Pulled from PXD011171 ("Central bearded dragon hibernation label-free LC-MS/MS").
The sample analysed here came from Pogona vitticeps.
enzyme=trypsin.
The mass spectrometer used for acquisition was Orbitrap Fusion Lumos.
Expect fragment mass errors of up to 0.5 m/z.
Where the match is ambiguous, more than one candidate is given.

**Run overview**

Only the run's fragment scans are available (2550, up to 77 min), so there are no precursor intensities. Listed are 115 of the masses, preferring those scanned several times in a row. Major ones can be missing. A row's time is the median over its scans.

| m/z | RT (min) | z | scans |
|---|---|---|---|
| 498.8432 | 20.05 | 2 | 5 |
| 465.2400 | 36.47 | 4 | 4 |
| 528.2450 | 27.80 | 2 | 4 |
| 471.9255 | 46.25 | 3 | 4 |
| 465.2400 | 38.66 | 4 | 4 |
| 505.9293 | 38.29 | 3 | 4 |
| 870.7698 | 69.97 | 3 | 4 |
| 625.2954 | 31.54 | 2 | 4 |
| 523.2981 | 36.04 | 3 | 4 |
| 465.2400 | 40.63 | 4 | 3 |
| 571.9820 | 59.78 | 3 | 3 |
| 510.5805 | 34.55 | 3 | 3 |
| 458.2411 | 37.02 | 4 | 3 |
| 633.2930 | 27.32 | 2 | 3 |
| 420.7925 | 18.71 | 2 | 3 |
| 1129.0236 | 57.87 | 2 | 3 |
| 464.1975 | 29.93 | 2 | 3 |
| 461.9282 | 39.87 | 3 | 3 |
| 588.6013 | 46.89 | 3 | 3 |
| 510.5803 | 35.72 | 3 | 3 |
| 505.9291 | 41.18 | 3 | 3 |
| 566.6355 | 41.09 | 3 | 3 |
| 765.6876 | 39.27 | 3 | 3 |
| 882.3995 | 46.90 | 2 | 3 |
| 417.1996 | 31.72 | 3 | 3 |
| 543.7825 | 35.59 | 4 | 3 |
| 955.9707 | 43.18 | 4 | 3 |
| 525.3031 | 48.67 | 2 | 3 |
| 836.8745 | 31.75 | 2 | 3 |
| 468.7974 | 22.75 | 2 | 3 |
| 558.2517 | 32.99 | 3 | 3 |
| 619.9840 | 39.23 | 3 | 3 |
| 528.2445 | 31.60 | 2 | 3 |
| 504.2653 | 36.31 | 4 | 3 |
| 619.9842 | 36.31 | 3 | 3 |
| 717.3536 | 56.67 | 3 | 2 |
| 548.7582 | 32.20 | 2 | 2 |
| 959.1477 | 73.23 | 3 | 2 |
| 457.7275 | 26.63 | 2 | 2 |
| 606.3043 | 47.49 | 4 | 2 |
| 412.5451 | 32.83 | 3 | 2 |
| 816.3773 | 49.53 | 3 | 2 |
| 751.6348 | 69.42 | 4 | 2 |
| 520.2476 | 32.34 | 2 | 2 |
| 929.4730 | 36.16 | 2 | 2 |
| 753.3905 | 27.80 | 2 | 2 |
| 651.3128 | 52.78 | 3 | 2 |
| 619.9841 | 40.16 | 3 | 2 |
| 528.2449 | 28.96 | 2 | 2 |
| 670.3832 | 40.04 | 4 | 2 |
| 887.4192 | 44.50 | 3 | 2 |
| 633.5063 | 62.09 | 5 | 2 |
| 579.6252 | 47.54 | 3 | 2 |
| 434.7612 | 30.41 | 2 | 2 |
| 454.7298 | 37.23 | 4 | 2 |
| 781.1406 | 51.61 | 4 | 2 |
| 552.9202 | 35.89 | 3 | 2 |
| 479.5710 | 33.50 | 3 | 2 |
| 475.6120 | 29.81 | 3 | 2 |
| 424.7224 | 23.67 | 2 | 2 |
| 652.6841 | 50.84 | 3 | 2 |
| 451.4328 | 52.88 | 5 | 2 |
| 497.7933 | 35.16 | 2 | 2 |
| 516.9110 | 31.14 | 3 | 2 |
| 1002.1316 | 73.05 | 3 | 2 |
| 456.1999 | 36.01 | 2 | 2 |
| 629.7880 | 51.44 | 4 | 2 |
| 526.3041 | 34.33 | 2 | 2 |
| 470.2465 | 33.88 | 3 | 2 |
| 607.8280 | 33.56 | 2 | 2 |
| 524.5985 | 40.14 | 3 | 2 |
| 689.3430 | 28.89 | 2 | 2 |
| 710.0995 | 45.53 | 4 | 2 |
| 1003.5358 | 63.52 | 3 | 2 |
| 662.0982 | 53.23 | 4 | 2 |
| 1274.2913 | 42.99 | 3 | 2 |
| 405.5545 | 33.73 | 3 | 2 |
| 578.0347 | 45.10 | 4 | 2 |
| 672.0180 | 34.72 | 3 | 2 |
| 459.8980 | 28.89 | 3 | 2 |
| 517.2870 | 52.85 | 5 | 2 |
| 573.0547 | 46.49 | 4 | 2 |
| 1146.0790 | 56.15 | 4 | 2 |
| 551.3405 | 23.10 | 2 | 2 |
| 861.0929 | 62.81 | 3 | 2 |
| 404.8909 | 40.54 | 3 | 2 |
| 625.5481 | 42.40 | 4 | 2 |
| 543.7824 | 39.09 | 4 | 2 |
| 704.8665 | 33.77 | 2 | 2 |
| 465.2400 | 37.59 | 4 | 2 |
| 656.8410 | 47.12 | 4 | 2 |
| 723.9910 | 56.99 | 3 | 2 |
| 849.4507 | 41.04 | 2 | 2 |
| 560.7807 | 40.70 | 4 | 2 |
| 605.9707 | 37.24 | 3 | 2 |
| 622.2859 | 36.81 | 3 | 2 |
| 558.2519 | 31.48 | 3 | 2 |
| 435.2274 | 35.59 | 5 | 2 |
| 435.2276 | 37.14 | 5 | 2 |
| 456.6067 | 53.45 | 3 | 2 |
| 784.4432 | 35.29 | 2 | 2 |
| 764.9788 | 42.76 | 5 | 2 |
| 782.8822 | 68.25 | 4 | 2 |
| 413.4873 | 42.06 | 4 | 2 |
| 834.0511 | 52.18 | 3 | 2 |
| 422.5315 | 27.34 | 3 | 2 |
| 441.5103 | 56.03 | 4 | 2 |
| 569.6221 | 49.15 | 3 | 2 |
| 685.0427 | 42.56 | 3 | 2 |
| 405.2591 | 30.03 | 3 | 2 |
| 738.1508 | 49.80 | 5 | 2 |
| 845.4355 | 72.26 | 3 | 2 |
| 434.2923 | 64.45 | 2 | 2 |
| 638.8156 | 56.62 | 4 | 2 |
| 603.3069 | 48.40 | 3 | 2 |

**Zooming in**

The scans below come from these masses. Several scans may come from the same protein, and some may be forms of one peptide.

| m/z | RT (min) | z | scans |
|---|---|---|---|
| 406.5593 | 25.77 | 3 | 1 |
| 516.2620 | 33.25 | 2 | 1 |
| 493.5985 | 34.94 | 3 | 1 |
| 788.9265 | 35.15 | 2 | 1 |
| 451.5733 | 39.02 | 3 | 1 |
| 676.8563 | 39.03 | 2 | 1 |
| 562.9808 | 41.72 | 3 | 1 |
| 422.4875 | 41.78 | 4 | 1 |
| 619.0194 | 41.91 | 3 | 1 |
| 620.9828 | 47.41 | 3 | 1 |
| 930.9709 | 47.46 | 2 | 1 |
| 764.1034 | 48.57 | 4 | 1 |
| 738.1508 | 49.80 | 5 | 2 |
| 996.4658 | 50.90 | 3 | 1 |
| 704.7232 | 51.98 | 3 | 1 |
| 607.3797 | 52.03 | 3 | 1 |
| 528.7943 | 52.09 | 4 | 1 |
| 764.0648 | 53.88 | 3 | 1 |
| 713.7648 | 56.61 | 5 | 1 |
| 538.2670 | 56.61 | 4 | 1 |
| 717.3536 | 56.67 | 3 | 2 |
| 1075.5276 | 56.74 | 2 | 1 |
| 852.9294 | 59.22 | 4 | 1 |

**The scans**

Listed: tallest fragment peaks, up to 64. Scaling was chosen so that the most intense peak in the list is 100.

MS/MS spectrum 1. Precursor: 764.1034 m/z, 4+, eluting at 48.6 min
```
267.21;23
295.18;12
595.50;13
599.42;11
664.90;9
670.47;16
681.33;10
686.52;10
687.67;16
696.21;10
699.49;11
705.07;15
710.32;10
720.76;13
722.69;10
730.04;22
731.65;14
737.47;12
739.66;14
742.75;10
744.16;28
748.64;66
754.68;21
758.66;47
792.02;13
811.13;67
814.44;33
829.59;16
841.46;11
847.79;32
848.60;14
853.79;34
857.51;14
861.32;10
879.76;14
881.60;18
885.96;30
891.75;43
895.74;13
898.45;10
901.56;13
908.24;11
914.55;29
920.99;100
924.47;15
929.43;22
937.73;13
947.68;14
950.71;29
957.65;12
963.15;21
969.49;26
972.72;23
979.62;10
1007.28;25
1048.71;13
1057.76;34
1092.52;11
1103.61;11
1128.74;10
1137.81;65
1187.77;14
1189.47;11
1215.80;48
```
Fragment assignments: 599.42 y4, 814.44 y7 +GGT, 929.43 y8 +D, 1092.52 y9 +Y, 1189.47 y10 +P, 595.50 y10^2, 829.59 y14^2, 885.96 y15^2 +I, 950.71 y16^2 +E, 1007.28 y17^2 +L, 1057.76 y18^2 +T, 1137.81 y19^2 +C(cam), 758.66 y19^3, 792.02 y20^3 +V, 1215.80 y21^2 +G, 811.13 y21^3, 853.79 y22^3 +Q, 891.75 y23^3 +N, 295.18 b2 +M(ox)F, 681.33 b6, 972.72 b17-18^2, 267.21 a2
Proposed sequence: M(ox)FSNQGVC(cam)TLEIRKPSPYDGGTYTC(cam)R
Estimated probability: 99%

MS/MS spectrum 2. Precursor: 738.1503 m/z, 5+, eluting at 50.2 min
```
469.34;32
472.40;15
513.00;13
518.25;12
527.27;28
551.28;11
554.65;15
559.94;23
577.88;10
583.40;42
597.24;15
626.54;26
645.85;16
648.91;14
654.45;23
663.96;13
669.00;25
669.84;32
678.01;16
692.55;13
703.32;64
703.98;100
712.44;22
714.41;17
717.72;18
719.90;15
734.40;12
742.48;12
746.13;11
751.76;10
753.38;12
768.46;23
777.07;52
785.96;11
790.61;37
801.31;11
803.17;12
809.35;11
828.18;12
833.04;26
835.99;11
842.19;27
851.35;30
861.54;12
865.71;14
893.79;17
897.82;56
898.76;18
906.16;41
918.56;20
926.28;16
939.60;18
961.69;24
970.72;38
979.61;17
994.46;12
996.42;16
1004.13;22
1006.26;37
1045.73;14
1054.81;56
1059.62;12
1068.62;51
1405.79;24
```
Fragment assignments: none made
Proposed sequence: not identified

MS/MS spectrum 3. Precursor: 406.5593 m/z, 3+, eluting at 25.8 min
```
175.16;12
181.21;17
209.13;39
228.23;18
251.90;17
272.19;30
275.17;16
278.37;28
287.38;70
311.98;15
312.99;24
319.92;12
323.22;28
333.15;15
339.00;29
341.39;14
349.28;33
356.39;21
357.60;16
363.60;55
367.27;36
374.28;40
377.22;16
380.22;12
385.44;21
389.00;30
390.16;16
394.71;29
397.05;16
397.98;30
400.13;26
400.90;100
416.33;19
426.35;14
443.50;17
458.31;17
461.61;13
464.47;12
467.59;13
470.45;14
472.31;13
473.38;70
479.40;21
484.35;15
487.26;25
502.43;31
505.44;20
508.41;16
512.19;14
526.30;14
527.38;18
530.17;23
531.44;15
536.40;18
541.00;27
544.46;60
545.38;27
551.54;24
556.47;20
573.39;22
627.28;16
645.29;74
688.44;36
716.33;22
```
Fragment assignments: 275.17 y2 +KK, 374.28 y3 +V, 502.43 y4 +K, 573.39 y5 +A, 287.38 y5^2, 688.44 y6 +D, 426.35 y7^2 +Y, 505.44 y9^2 +GT, 541.00 y10^2 +A, 209.13 b2 +HA, 367.27 b4 +GT, 530.17 b5 +Y, 645.29 b6 +D, 323.22 b6^2, 716.33 b7 +A, 472.31 b9^2 +KV, 536.40 b10^2 +K, 484.35 y4-18, 627.28 b6-18, 400.90 precursor-18^3
Proposed sequence: HAGTYDAKVKK
Estimated probability: 99%

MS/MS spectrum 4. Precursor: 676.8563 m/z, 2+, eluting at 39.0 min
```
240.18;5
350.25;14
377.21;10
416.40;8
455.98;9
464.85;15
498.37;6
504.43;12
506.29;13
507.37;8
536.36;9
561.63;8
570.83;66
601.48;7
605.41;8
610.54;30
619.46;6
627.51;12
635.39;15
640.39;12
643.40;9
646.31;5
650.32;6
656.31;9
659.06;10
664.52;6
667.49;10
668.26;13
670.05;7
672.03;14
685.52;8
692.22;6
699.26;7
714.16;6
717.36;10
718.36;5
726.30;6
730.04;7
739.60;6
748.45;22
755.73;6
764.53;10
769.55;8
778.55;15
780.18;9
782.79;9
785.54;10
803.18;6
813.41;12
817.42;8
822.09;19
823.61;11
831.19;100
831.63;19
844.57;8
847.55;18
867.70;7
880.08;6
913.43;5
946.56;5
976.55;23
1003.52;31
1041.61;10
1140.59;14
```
Fragment assignments: 377.21 y3 +KDD, 506.29 y4 +E, 605.41 y5 +V, 817.42 y7 +VI, 946.56 y8 +E, 1003.52 y9 +G, 1140.59 y10 +H, 570.83 y10^2, 627.51 y11^2 +L, 350.25 b3 +VLH, 536.36 b5 +GE, 635.39 b6 +V, 748.45 b7 +I, 847.55 b8 +V, 976.55 b9 +E, 610.54 b11^2 +KD
Proposed sequence: VLHGEVIVEKDD
Estimated probability: 99%

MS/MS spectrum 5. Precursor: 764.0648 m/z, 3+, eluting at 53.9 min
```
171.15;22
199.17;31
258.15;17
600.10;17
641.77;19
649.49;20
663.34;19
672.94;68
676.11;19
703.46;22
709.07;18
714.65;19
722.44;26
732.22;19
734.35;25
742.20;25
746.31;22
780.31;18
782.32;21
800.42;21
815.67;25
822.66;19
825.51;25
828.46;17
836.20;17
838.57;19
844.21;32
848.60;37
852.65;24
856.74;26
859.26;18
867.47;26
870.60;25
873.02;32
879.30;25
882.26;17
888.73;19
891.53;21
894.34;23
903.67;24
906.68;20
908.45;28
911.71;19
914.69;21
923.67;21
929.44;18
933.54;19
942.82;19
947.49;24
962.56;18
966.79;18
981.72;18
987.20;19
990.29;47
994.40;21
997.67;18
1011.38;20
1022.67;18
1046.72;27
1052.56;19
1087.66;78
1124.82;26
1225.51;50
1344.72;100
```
Fragment assignments: 703.46 y6, 903.67 y8 +SL, 1087.66 y10 +PS, 1344.72 y12 +PC(cam), 672.94 y12^2, 722.44 y13^2 +V, 844.21 y15^2 +ED, 908.45 y16^2 +Q, 990.29 y17^2 +Y, 1046.72 y18^2 +I, 199.17 b2 +VV, 929.44 b8-17, 171.15 a2
Proposed sequence: VVIYQEDVPC(cam)PSSLSVVKDR
Estimated probability: 99%

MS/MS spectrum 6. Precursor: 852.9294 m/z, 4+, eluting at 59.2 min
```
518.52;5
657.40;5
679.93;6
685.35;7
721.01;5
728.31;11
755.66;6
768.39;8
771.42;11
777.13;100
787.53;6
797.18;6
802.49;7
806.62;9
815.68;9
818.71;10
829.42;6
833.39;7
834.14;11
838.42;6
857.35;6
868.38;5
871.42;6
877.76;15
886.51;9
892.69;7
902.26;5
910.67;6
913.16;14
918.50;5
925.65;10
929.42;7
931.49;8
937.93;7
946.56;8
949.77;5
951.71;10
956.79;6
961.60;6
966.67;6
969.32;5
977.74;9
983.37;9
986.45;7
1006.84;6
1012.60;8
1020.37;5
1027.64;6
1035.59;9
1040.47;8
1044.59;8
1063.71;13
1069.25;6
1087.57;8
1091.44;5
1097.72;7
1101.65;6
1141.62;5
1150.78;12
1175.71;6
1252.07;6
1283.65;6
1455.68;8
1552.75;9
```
Fragment assignments: 1044.59 y9, 1101.65 y10 +G, 679.93 y13^2 +GAE, 1455.68 y14 +P, 728.31 y14^2, 1552.75 y15 +P, 777.13 y15^2, 833.39 y16^2 +L, 925.65 y18^2 +AL, 1063.71 y20^2 +YL, 857.35 b9, 986.45 b10 +E, 1087.57 b11 +T, 815.68 b16^2, 977.74 b19^2 +LLP, 886.51 b27^3, 983.37 b29^3 +QY, 768.39 b8-18
Proposed sequence: ATKSPDEGAETPVYLALLPPGAEGPHGQYVSEK
Estimated probability: 90%

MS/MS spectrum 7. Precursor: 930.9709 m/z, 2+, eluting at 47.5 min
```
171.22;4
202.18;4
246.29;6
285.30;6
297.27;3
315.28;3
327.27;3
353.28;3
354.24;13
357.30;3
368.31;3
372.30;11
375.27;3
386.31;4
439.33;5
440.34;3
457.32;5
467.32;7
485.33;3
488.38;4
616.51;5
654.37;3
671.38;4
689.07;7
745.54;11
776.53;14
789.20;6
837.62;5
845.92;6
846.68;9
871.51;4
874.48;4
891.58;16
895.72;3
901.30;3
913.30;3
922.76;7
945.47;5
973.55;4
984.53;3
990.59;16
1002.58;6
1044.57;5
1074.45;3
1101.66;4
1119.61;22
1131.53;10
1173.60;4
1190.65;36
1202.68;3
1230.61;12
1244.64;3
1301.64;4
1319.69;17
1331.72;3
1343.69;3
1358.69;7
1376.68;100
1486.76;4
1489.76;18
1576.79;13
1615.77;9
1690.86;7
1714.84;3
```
Fragment assignments: 246.29 y2 +VK, 375.27 y3 +E, 488.38 y4 +L, 616.51 y5 +K, 776.53 y6 +C(cam), 891.58 y7 +D, 990.59 y8 +V, 1119.61 y9 +E, 1190.65 y10 +A, 1319.69 y11 +E, 1376.68 y12 +G, 689.07 y12^2, 1489.76 y13 +L, 745.54 y13^2, 1576.79 y14 +S, 1690.86 y15 +N, 845.92 y15^2, 895.72 y16^2 +V, 171.22 b2 +AV, 285.30 b3 +N, 372.30 b4 +S, 485.33 b5 +L, 671.38 b7 +GE, 871.51 b9 +AE, 1486.76 b14, 1615.77 b15 +E, 1714.84 b16 +V, 357.30 y3-18, 874.48 y7-17, 973.55 y8-17, 1101.66 y9-18, 1173.60 y10-17, 1301.64 y11-18, 1358.69 y12-18, 354.24 b4-18, 467.32 b5-18, 654.37 b7-17, 457.32 a5
Proposed sequence: AVNSLGEAEVDC(cam)KLEVK
Estimated probability: 99%

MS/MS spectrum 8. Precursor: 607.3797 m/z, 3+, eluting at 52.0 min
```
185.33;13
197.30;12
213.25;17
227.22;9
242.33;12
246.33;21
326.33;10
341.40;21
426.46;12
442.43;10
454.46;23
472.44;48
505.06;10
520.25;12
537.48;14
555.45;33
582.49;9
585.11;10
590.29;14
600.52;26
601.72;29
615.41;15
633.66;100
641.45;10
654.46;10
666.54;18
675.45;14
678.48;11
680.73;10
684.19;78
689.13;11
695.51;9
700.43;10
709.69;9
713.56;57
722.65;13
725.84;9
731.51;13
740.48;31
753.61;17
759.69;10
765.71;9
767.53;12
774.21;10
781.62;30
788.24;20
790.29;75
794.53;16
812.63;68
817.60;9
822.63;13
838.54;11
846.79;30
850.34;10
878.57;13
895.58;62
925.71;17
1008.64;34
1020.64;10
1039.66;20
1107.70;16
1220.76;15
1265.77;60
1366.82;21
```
Fragment assignments: 246.33 y2 +VK, 472.44 y4 +PE, 600.52 y5 +K, 713.56 y6 +L, 812.63 y7 +V, 925.71 y8 +I, 1039.66 y9 +N, 585.11 y10^2 +E, 1265.77 y11 +P, 633.66 y11^2, 1366.82 y12 +T, 684.19 y12^2, 740.48 y13^2 +I, 790.29 y14^2 +V, 846.79 y15^2 +I, 242.33 b2 +KI, 341.40 b3 +V, 454.46 b4 +I, 555.45 b5 +T, 781.62 b7 +PE, 895.58 b8 +N, 1008.64 b9 +I, 505.06 b9^2, 1107.70 b10 +V, 1220.76 b11 +L, 788.24 b14^2 +KPE, 582.49 y5-18, 695.51 y6-18, 731.51 y13-18^2, 537.48 b5-18, 426.46 a4, 753.61 a7, 601.72 precursor-18^3
Proposed sequence: KIVITPENIVLKPEVK
Estimated probability: 99%

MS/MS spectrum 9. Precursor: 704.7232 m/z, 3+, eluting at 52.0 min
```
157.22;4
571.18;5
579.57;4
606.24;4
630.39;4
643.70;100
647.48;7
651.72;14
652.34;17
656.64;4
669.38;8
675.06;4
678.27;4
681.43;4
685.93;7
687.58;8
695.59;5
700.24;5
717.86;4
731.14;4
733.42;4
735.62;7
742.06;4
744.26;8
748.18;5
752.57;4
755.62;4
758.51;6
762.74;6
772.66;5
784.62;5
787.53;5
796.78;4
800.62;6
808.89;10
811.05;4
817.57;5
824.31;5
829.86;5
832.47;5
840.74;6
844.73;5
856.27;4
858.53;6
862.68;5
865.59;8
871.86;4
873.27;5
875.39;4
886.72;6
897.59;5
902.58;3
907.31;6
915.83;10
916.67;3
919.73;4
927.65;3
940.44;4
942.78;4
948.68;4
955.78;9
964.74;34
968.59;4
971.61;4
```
Fragment assignments: 685.93 y12^2, 808.89 y14^2 +FV, 865.59 y15^2 +L, 915.83 y16^2 +T, 964.74 y17^2 +P, 643.70 y17^3, 955.78 y17-18^2
Proposed sequence: AIPTLFVTEPEERRGAAVR
Estimated probability: 90%

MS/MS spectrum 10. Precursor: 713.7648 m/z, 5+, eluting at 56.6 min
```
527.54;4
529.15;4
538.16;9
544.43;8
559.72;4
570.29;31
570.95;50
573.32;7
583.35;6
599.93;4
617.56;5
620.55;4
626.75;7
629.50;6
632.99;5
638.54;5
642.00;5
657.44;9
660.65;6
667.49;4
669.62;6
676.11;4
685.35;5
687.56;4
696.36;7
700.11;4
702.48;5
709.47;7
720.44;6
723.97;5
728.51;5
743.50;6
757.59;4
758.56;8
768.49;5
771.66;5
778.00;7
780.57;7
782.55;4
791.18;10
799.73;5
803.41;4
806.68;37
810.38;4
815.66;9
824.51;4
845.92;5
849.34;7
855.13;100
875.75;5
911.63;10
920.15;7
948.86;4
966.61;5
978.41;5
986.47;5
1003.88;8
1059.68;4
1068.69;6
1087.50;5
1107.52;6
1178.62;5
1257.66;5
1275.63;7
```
Relative to scan 6, this peptide measures about 156.10 Da heavier. Shared peaks include scan 6's b10 and b11. Moved by the same mass, divided by the ion's charge: scan 6's y10 to 1257.66 (y11 here), y14^2 to 806.68 (y15^2 here), y15^2 to 855.13 (y16^2 here), y16^2 to 911.63 (y17^2 here), y18^2 to 1003.88 (y19^2 here).
Fragment assignments: 966.61 y8, 1257.66 y11 +GPH, 806.68 y15^2, 855.13 y16^2 +P, 911.63 y17^2 +L, 1003.88 y19^2 +AL, 986.47 b10, 1087.50 b11 +T, 544.43 b11^2
Proposed sequence: ATKSPDEGAETPVYLALLPPGAEGPHGQYVSEKR
Estimated probability: 90%

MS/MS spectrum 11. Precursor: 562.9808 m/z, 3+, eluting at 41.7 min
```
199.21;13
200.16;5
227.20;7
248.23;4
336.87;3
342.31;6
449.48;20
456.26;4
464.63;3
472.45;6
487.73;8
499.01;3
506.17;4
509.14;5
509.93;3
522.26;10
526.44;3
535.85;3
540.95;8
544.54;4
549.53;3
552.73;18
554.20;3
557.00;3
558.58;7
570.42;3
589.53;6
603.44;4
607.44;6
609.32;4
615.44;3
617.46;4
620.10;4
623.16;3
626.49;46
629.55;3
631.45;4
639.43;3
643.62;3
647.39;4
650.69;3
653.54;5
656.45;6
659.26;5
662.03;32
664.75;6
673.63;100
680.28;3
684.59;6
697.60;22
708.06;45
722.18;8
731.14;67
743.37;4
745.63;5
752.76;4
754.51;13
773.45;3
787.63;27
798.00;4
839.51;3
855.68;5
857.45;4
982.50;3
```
Fragment assignments: 544.54 y5, 589.53 y10^2, 449.48 y12^3 +PA, 731.14 y13^2 +D, 227.20 b2 +IL, 342.31 b3 +D, 629.55 b12^2, 199.21 a2, 673.63 y12^2 or b6, 787.63 y7 or y14^2
Proposed sequence: ILDPAYQVDKGGRVR
Estimated probability: 99%

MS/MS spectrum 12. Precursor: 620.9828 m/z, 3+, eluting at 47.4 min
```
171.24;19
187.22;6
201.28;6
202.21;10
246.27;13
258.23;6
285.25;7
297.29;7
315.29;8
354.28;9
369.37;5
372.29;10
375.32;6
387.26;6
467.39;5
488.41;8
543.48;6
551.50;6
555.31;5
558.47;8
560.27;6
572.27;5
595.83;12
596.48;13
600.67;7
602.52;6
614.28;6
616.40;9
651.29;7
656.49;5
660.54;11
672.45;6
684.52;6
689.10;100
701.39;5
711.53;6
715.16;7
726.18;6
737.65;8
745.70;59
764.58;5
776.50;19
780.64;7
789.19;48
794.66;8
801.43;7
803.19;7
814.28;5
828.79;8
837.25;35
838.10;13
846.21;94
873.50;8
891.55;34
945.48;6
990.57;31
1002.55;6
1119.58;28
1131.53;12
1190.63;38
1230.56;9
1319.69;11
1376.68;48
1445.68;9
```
Same neutral mass as scan 7, in a different charge state and at about the same time. The peaks in common include that scan's y8, y9, y10, y11, y12, y12^2, y13^2 and y15^2.
Fragment assignments: 246.27 y2 +VK, 375.32 y3 +E, 488.41 y4 +L, 616.40 y5 +K, 776.50 y6 +C(cam), 891.55 y7 +D, 990.57 y8 +V, 1119.58 y9 +E, 560.27 y9^2, 1190.63 y10 +A, 595.83 y10^2, 1319.69 y11 +E, 660.54 y11^2, 1376.68 y12 +G, 689.10 y12^2, 745.70 y13^2 +L, 789.19 y14^2 +S, 846.21 y15^2 +N, 171.24 b2 +AV, 285.25 b3 +N, 372.29 b4 +S, 543.48 b11^2, 873.50 y7-18, 551.50 y9-18^2, 558.47 y15-18^3, 354.28 b4-18, 467.39 b5-18, 614.28 b12-18^2
Proposed sequence: AVNSLGEAEVDC(cam)KLEVK
Estimated probability: 99%

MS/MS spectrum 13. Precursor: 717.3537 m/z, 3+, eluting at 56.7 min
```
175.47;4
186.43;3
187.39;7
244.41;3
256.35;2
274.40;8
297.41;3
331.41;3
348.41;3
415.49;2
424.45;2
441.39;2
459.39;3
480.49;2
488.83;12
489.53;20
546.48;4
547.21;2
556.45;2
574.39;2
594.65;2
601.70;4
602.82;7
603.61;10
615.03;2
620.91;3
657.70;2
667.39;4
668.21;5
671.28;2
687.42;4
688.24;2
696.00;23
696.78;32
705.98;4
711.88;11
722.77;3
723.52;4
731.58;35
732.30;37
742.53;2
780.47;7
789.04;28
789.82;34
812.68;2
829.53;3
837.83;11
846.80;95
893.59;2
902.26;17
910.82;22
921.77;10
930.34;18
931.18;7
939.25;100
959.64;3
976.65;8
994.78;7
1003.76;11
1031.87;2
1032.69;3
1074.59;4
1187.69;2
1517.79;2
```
Fragment assignments: 459.39 y3 +KRR, 742.53 y6 +GLL, 829.53 y7 +S, 415.49 y7^2, 976.65 y8 +F, 488.83 y8^2, 546.48 y9^2 +D, 602.82 y10^2 +L, 731.58 y13^2 +AGE, 789.04 y14^2 +D, 939.25 y17^2 +GQD, 1003.76 y18^2 +E, 1031.87 y19^2 +G, 789.82 b16^2, 959.64 y8-17, 1074.59 y9-17, 1187.69 y10-17, 732.30 a8, 696.00 y12^2 or b14-18^2, 846.80 y15^2 or b17^2, 910.82 y16^2 or b18^2, 930.34 y17-18^2 or y17-17^2
Proposed sequence: SGEGQDDAGELDFSGLLKRR
Estimated probability: 99%

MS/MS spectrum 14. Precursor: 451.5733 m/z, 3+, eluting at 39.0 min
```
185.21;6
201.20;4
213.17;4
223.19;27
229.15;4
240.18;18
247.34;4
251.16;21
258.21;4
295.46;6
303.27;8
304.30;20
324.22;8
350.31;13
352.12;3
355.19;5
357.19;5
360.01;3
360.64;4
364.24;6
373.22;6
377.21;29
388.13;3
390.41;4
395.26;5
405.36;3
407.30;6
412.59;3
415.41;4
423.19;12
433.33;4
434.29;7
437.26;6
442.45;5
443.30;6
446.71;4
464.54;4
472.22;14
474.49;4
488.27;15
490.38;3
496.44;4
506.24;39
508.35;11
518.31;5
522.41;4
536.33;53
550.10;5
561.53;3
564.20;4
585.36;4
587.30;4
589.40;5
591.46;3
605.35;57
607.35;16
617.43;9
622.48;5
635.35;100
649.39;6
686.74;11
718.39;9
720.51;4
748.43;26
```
Same neutral mass as scan 4, in a different charge state and at about the same time. The peaks in common include scan 4's b3, b5, b6, b7, y3, y4 and y5.
Fragment assignments: 377.21 y3 +KDD, 506.24 y4 +E, 605.35 y5 +V, 303.27 y5^2, 718.39 y6 +I, 213.17 b2 +VL, 350.31 b3 +H, 407.30 b4 +G, 536.33 b5 +E, 635.35 b6 +V, 748.43 b7 +I, 488.27 y4-18, 587.30 y5-18, 518.31 b5-18, 185.21 a2, 508.35 a5
Proposed sequence: VLHGEVIVEKDD
Estimated probability: 99%

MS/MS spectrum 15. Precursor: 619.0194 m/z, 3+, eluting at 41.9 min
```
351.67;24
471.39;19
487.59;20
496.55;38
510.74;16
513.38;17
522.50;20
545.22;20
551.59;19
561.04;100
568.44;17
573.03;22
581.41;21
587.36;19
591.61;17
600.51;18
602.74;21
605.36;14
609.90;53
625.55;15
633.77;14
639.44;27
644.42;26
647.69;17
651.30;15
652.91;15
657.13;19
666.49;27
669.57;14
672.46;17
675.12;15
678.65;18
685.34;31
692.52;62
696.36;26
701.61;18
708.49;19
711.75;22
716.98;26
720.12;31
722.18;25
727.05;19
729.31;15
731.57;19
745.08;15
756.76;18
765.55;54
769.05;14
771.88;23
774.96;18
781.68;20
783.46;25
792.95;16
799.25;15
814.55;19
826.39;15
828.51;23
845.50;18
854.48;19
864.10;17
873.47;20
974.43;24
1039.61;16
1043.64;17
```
Fragment assignments: 471.39 y4, 639.44 y6 +PA, 696.36 y7 +G, 783.46 y8 +S, 854.48 y9 +A, 1039.61 y12 +GGA, 771.88 y16^2, 828.51 y17^2 +I, 864.10 y18^2 +A, 669.57 b6, 873.47 b8 +FG
Proposed sequence: KAIVEKFGGAASGPAPNIK
Estimated probability: 99%

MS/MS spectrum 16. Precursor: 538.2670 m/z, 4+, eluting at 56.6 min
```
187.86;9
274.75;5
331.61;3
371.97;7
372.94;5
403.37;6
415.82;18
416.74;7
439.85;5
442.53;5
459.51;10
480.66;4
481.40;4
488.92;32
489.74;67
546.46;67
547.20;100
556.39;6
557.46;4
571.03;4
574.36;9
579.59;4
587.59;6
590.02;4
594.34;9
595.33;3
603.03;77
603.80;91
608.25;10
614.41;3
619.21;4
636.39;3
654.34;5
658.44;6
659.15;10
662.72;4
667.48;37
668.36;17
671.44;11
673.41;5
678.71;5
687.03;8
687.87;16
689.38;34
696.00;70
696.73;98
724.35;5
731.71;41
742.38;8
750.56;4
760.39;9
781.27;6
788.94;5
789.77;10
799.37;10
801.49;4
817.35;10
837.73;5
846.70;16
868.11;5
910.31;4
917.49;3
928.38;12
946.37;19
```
Same neutral mass as scan 13, at another charge and at about the same time. The peaks in common include scan 13's y3, y8^2, y9^2, y10^2 and y13^2.
Fragment assignments: 459.51 y3 +KRR, 488.92 y8^2, 546.46 y9^2 +D, 603.03 y10^2 +L, 667.48 y11^2 +E, 696.00 y12^2 +G, 731.71 y13^2 +A, 574.36 b6, 689.38 b7 +D, 760.39 b8 +A, 817.35 b9 +G, 946.37 b10 +E, 556.39 b6-18, 671.44 b7-18, 799.37 b9-18, 928.38 b10-18, 846.70 y15^2 or b17^2
Proposed sequence: SGEGQDDAGELDFSGLLKRR
Estimated probability: 99%

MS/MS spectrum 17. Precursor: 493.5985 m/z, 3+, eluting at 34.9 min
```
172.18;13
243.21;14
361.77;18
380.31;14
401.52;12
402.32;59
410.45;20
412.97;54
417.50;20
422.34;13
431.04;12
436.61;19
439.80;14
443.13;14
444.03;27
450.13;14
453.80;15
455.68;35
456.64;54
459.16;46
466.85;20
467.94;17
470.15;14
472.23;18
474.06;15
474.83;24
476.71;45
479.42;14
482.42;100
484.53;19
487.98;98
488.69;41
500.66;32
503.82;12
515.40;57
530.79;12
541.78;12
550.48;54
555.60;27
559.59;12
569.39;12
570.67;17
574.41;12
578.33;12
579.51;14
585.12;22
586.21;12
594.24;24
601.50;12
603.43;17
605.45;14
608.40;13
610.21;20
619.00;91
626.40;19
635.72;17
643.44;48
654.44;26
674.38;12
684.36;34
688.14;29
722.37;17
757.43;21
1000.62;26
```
Fragment assignments: 402.32 y3 +NIR, 515.40 y4 +I, 643.44 y5 +Q, 757.43 y6 +N, 1000.62 y8 +DK, 500.66 y8^2, 550.48 y9^2 +V, 619.00 y10^2 +H, 412.97 y10^3, 654.44 y11^2 +A, 455.68 y12^3 +G, 172.18 b2 +NG, 243.21 b3 +A, 380.31 b4 +H, 479.42 b5 +V, 594.24 b6 +D, 722.37 b7 +K, 361.77 b7^2, 626.40 y5-17, 487.98 precursor-18^3
Proposed sequence: NGAHVDKNQINIR
Estimated probability: 99%

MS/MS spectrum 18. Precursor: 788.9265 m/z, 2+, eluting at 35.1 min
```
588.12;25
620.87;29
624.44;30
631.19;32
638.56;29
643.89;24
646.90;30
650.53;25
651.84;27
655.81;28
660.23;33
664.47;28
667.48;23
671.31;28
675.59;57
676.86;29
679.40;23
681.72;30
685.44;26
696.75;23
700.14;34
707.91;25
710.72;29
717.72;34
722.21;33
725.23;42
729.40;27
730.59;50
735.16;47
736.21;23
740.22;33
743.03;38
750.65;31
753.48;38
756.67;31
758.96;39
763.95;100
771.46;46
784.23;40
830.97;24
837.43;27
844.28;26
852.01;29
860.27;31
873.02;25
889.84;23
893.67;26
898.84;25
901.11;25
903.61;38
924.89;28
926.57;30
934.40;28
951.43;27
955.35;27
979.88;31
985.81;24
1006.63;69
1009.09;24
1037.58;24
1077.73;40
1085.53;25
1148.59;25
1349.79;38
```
Fragment assignments: 1006.63 y8, 1077.73 y9 +A, 1148.59 y10 +A, 1349.79 y12 +SN, 675.59 y12^2, 650.53 b7-18
Proposed sequence: NISNAAPTKETFKR
Estimated probability: 90%

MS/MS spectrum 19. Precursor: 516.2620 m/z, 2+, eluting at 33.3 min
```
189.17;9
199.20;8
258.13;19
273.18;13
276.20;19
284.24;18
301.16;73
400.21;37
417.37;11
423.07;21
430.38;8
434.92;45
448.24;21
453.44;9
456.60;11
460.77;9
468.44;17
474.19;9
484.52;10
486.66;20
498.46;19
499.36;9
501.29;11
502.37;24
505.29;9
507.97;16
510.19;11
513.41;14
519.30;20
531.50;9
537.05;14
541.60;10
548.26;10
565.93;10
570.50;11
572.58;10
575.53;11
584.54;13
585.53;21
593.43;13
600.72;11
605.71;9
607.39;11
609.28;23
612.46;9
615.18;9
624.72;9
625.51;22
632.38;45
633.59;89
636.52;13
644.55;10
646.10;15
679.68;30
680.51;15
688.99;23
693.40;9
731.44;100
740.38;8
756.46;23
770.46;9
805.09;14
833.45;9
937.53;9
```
Fragment assignments: 276.20 y2 +EK, 448.24 y4 +GD, 519.30 y5 +A, 632.38 y6 +I, 731.44 y7 +V, 434.92 y8^2 +H, 301.16 b2 +YH, 400.21 b3 +V, 513.41 b4 +I, 756.46 b7 +AGD, 258.13 y2-18, 501.29 y5-18, 273.18 a2
Proposed sequence: YHVIAGDEK
Estimated probability: 99%

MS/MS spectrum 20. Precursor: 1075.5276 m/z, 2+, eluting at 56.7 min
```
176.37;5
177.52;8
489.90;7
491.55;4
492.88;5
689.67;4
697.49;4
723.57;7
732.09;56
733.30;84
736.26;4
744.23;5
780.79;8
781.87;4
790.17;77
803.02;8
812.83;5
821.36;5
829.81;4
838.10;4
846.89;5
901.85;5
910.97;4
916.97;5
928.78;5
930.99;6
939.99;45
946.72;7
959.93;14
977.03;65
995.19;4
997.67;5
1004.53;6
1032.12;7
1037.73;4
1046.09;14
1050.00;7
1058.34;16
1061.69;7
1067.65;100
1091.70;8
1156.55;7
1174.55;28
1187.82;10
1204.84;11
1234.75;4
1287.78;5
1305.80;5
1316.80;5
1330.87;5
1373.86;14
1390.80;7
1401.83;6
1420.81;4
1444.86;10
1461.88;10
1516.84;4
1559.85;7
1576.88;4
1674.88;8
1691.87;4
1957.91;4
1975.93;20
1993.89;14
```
Fragment assignments: 1091.70 y9, 1204.84 y10 +L, 1390.80 y12 +GE, 1461.88 y13 +A, 1576.88 y14 +D, 1032.12 y19^2, 1174.55 b12, 1975.93 b19, 1187.82 y10-17, 1316.80 y11-17, 1373.86 y12-17, 1444.86 y13-17, 1559.85 y14-17, 1156.55 b12-18, 1957.91 b19-18
Proposed sequence: SGEGQDDAGELDFSGLLKRR
Estimated probability: 99%

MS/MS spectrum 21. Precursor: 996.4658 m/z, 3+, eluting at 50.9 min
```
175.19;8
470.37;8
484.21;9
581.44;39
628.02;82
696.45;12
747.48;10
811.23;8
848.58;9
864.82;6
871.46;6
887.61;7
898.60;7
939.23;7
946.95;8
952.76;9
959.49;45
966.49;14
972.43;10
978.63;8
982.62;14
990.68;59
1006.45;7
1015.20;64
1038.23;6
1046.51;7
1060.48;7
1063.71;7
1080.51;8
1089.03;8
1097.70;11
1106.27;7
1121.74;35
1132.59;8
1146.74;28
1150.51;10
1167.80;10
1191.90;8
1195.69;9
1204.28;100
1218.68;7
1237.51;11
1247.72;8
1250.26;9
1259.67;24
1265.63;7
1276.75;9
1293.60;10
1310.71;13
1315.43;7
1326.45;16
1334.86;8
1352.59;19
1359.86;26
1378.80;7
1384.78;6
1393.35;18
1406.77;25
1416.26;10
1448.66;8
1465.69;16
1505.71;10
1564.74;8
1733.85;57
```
Fragment assignments: 175.19 y1 +R, 581.44 y5, 696.45 y6 +D, 811.23 y7 +D, 484.21 y8^2 +R, 1167.80 y10 +AE, 628.02 y11^2 +S, 1015.20 y18^2, 1259.67 y22^2, 1359.86 y24^2 +AE, 470.37 b4, 747.48 b6 +NY, 959.49 b8 +PD, 1046.51 b9 +S, 1293.60 b11 +SC(cam), 1406.77 b12 +L, 1505.71 b13 +V, 1733.85 b15 +ID, 1089.03 b19^2, 1146.74 b20^2 +D, 1204.28 b21^2 +D, 1247.72 b22^2 +S, 1150.51 y10-17, 1237.51 y11-17, 1352.59 y12-17, 1465.69 y13-17, 1564.74 y14-17, 1063.71 y19-18^2, 1265.63 a11, 1378.80 a12, 1080.51 b19-18^2 or b19-17^2, 990.68 precursor-18^3
Proposed sequence: IRAENYPDSSC(cam)LVIDSAERDDSGVYR
Estimated probability: 99%

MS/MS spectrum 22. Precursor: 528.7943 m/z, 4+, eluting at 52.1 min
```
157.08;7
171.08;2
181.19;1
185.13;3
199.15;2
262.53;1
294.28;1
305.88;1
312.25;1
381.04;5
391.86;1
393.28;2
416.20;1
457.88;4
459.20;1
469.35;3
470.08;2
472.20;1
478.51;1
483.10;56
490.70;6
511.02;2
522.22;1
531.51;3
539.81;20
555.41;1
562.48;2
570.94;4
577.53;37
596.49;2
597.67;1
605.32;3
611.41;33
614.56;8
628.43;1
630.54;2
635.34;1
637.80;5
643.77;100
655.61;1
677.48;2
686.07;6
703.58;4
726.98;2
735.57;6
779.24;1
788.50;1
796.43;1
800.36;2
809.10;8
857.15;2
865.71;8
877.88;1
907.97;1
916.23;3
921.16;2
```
The same neutral mass as scan 9, in a different charge state and at about the same time. Shared peaks include scan 9's y12^2, y14^2, y15^2, y16^2 and y17^3.
Fragment assignments: 393.28 y7^2, 570.94 y10^2 +PEE, 381.04 y10^3, 686.07 y12^2 +TE, 735.57 y13^2 +V, 490.70 y13^3, 809.10 y14^2 +F, 539.81 y14^3, 865.71 y15^2 +L, 577.53 y15^3, 916.23 y16^2 +T, 643.77 y17^3 +P, 185.13 b2 +AI, 611.41 y6-18 or y16^3
Proposed sequence: AIPTLFVTEPEERRGAAVR
Estimated probability: 99%

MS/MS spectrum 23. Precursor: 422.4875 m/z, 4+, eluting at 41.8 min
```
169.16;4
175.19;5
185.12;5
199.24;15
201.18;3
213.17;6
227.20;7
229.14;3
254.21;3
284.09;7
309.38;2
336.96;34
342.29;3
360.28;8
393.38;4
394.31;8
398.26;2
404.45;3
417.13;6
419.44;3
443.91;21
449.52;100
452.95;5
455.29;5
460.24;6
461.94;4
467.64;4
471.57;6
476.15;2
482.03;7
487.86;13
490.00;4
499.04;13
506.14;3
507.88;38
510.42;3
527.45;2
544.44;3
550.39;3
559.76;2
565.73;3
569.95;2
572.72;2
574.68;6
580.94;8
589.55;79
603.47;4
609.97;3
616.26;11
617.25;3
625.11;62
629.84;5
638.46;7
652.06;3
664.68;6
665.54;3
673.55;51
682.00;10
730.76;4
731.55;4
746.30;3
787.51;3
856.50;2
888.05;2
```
The same neutral mass as scan 11, at another charge and at about the same time. Recurring here: that scan's b2, b3, y5, y10^2 and y12^3.
Fragment assignments: 175.19 y1 +R, 544.44 y5, 336.96 y6^2 +K, 394.31 y7^2 +D, 443.91 y8^2 +V, 507.88 y9^2 +Q, 589.55 y10^2 +Y, 625.11 y11^2 +A, 673.55 y12^2 +P, 449.52 y12^3, 487.86 y13^3 +D, 227.20 b2 +IL, 342.29 b3 +D, 510.42 b5 +PA, 199.24 a2, 616.26 y11-18^2 or y11-17^2
Proposed sequence: ILDPAYQVDKGGRVR
Estimated probability: 99%

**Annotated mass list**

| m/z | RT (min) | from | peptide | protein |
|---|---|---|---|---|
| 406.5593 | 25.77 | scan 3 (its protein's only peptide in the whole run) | HAGTYDAKVKK | TPPP3 (rests on one peptide) |
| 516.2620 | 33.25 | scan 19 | YHVIAGDEK | MYBPC1 |
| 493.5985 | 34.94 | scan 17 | NGAHVDKNQINIR | MYBPC1 |
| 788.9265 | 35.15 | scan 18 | NISNAAPTKETFKR | CAVIN4 |
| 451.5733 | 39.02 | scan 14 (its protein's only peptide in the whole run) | VLHGEVIVEKDD | HACD1 (rests on one peptide) |
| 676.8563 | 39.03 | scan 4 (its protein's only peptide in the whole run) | VLHGEVIVEKDD | HACD1 (rests on one peptide) |
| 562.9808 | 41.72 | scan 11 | ILDPAYQVDKGGRVR | MYBPC1 |
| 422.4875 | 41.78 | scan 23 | ILDPAYQVDKGGRVR | MYBPC1 |
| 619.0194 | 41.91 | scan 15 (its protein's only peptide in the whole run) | KAIVEKFGGAASGPAPNIK | SMTNL1 (rests on one peptide) |
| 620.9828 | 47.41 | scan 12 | AVNSLGEAEVDC(cam)KLEVK | MYBPC1 |
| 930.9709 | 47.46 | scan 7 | AVNSLGEAEVDC(cam)KLEVK | MYBPC1 |
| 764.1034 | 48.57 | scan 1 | M(ox)FSNQGVC(cam)TLEIRKPSPYDGGTYTC(cam)R | MYBPC1 |
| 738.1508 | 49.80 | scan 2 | unknown | - |
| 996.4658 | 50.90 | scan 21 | IRAENYPDSSC(cam)LVIDSAERDDSGVYR | MYBPC1 |
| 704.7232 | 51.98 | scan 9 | AIPTLFVTEPEERRGAAVR | OBSCN |
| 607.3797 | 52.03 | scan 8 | KIVITPENIVLKPEVK | CAVIN4 |
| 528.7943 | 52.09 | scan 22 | AIPTLFVTEPEERRGAAVR | OBSCN |
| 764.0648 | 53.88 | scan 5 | VVIYQEDVPC(cam)PSSLSVVKDR | CAVIN4 |
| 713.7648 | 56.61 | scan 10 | ATKSPDEGAETPVYLALLPPGAEGPHGQYVSEKR | carbonyl reductase (NADPH) (A0A6J0TFR2) |
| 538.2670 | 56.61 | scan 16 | SGEGQDDAGELDFSGLLKRR | MYBPC1 |
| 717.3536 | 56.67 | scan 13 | SGEGQDDAGELDFSGLLKRR | MYBPC1 |
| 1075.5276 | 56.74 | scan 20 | SGEGQDDAGELDFSGLLKRR | MYBPC1 |
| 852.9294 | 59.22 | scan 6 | ATKSPDEGAETPVYLALLPPGAEGPHGQYVSEK | carbonyl reductase (NADPH) (A0A6J0TFR2) |

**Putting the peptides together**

- Scans 1, 7, 11, 12, 13, 16, 17, 19, 20, 21 and 23: 7 peptides of Myosin-binding protein C, slow-type isoform X1 (MYBPC1, A0A6J0U5T7). These scans cover residues 228-247, 307-321, 372-380, 623-648, 948-960 and 1167-1209 of its 1243 residues.
- Scans 5, 8 and 18: 3 peptides of Muscle-restricted coiled-coil protein (CAVIN4, A0A6J0TWU3). These scans cover residues 133-152, 247-260 and 323-338 of its 366 residues.
- Scans 6 and 10: 2 peptides of carbonyl reductase (NADPH) (LOC110076832, A0A6J0TFR2). These scans cover residues 239-272 of its 276 residues.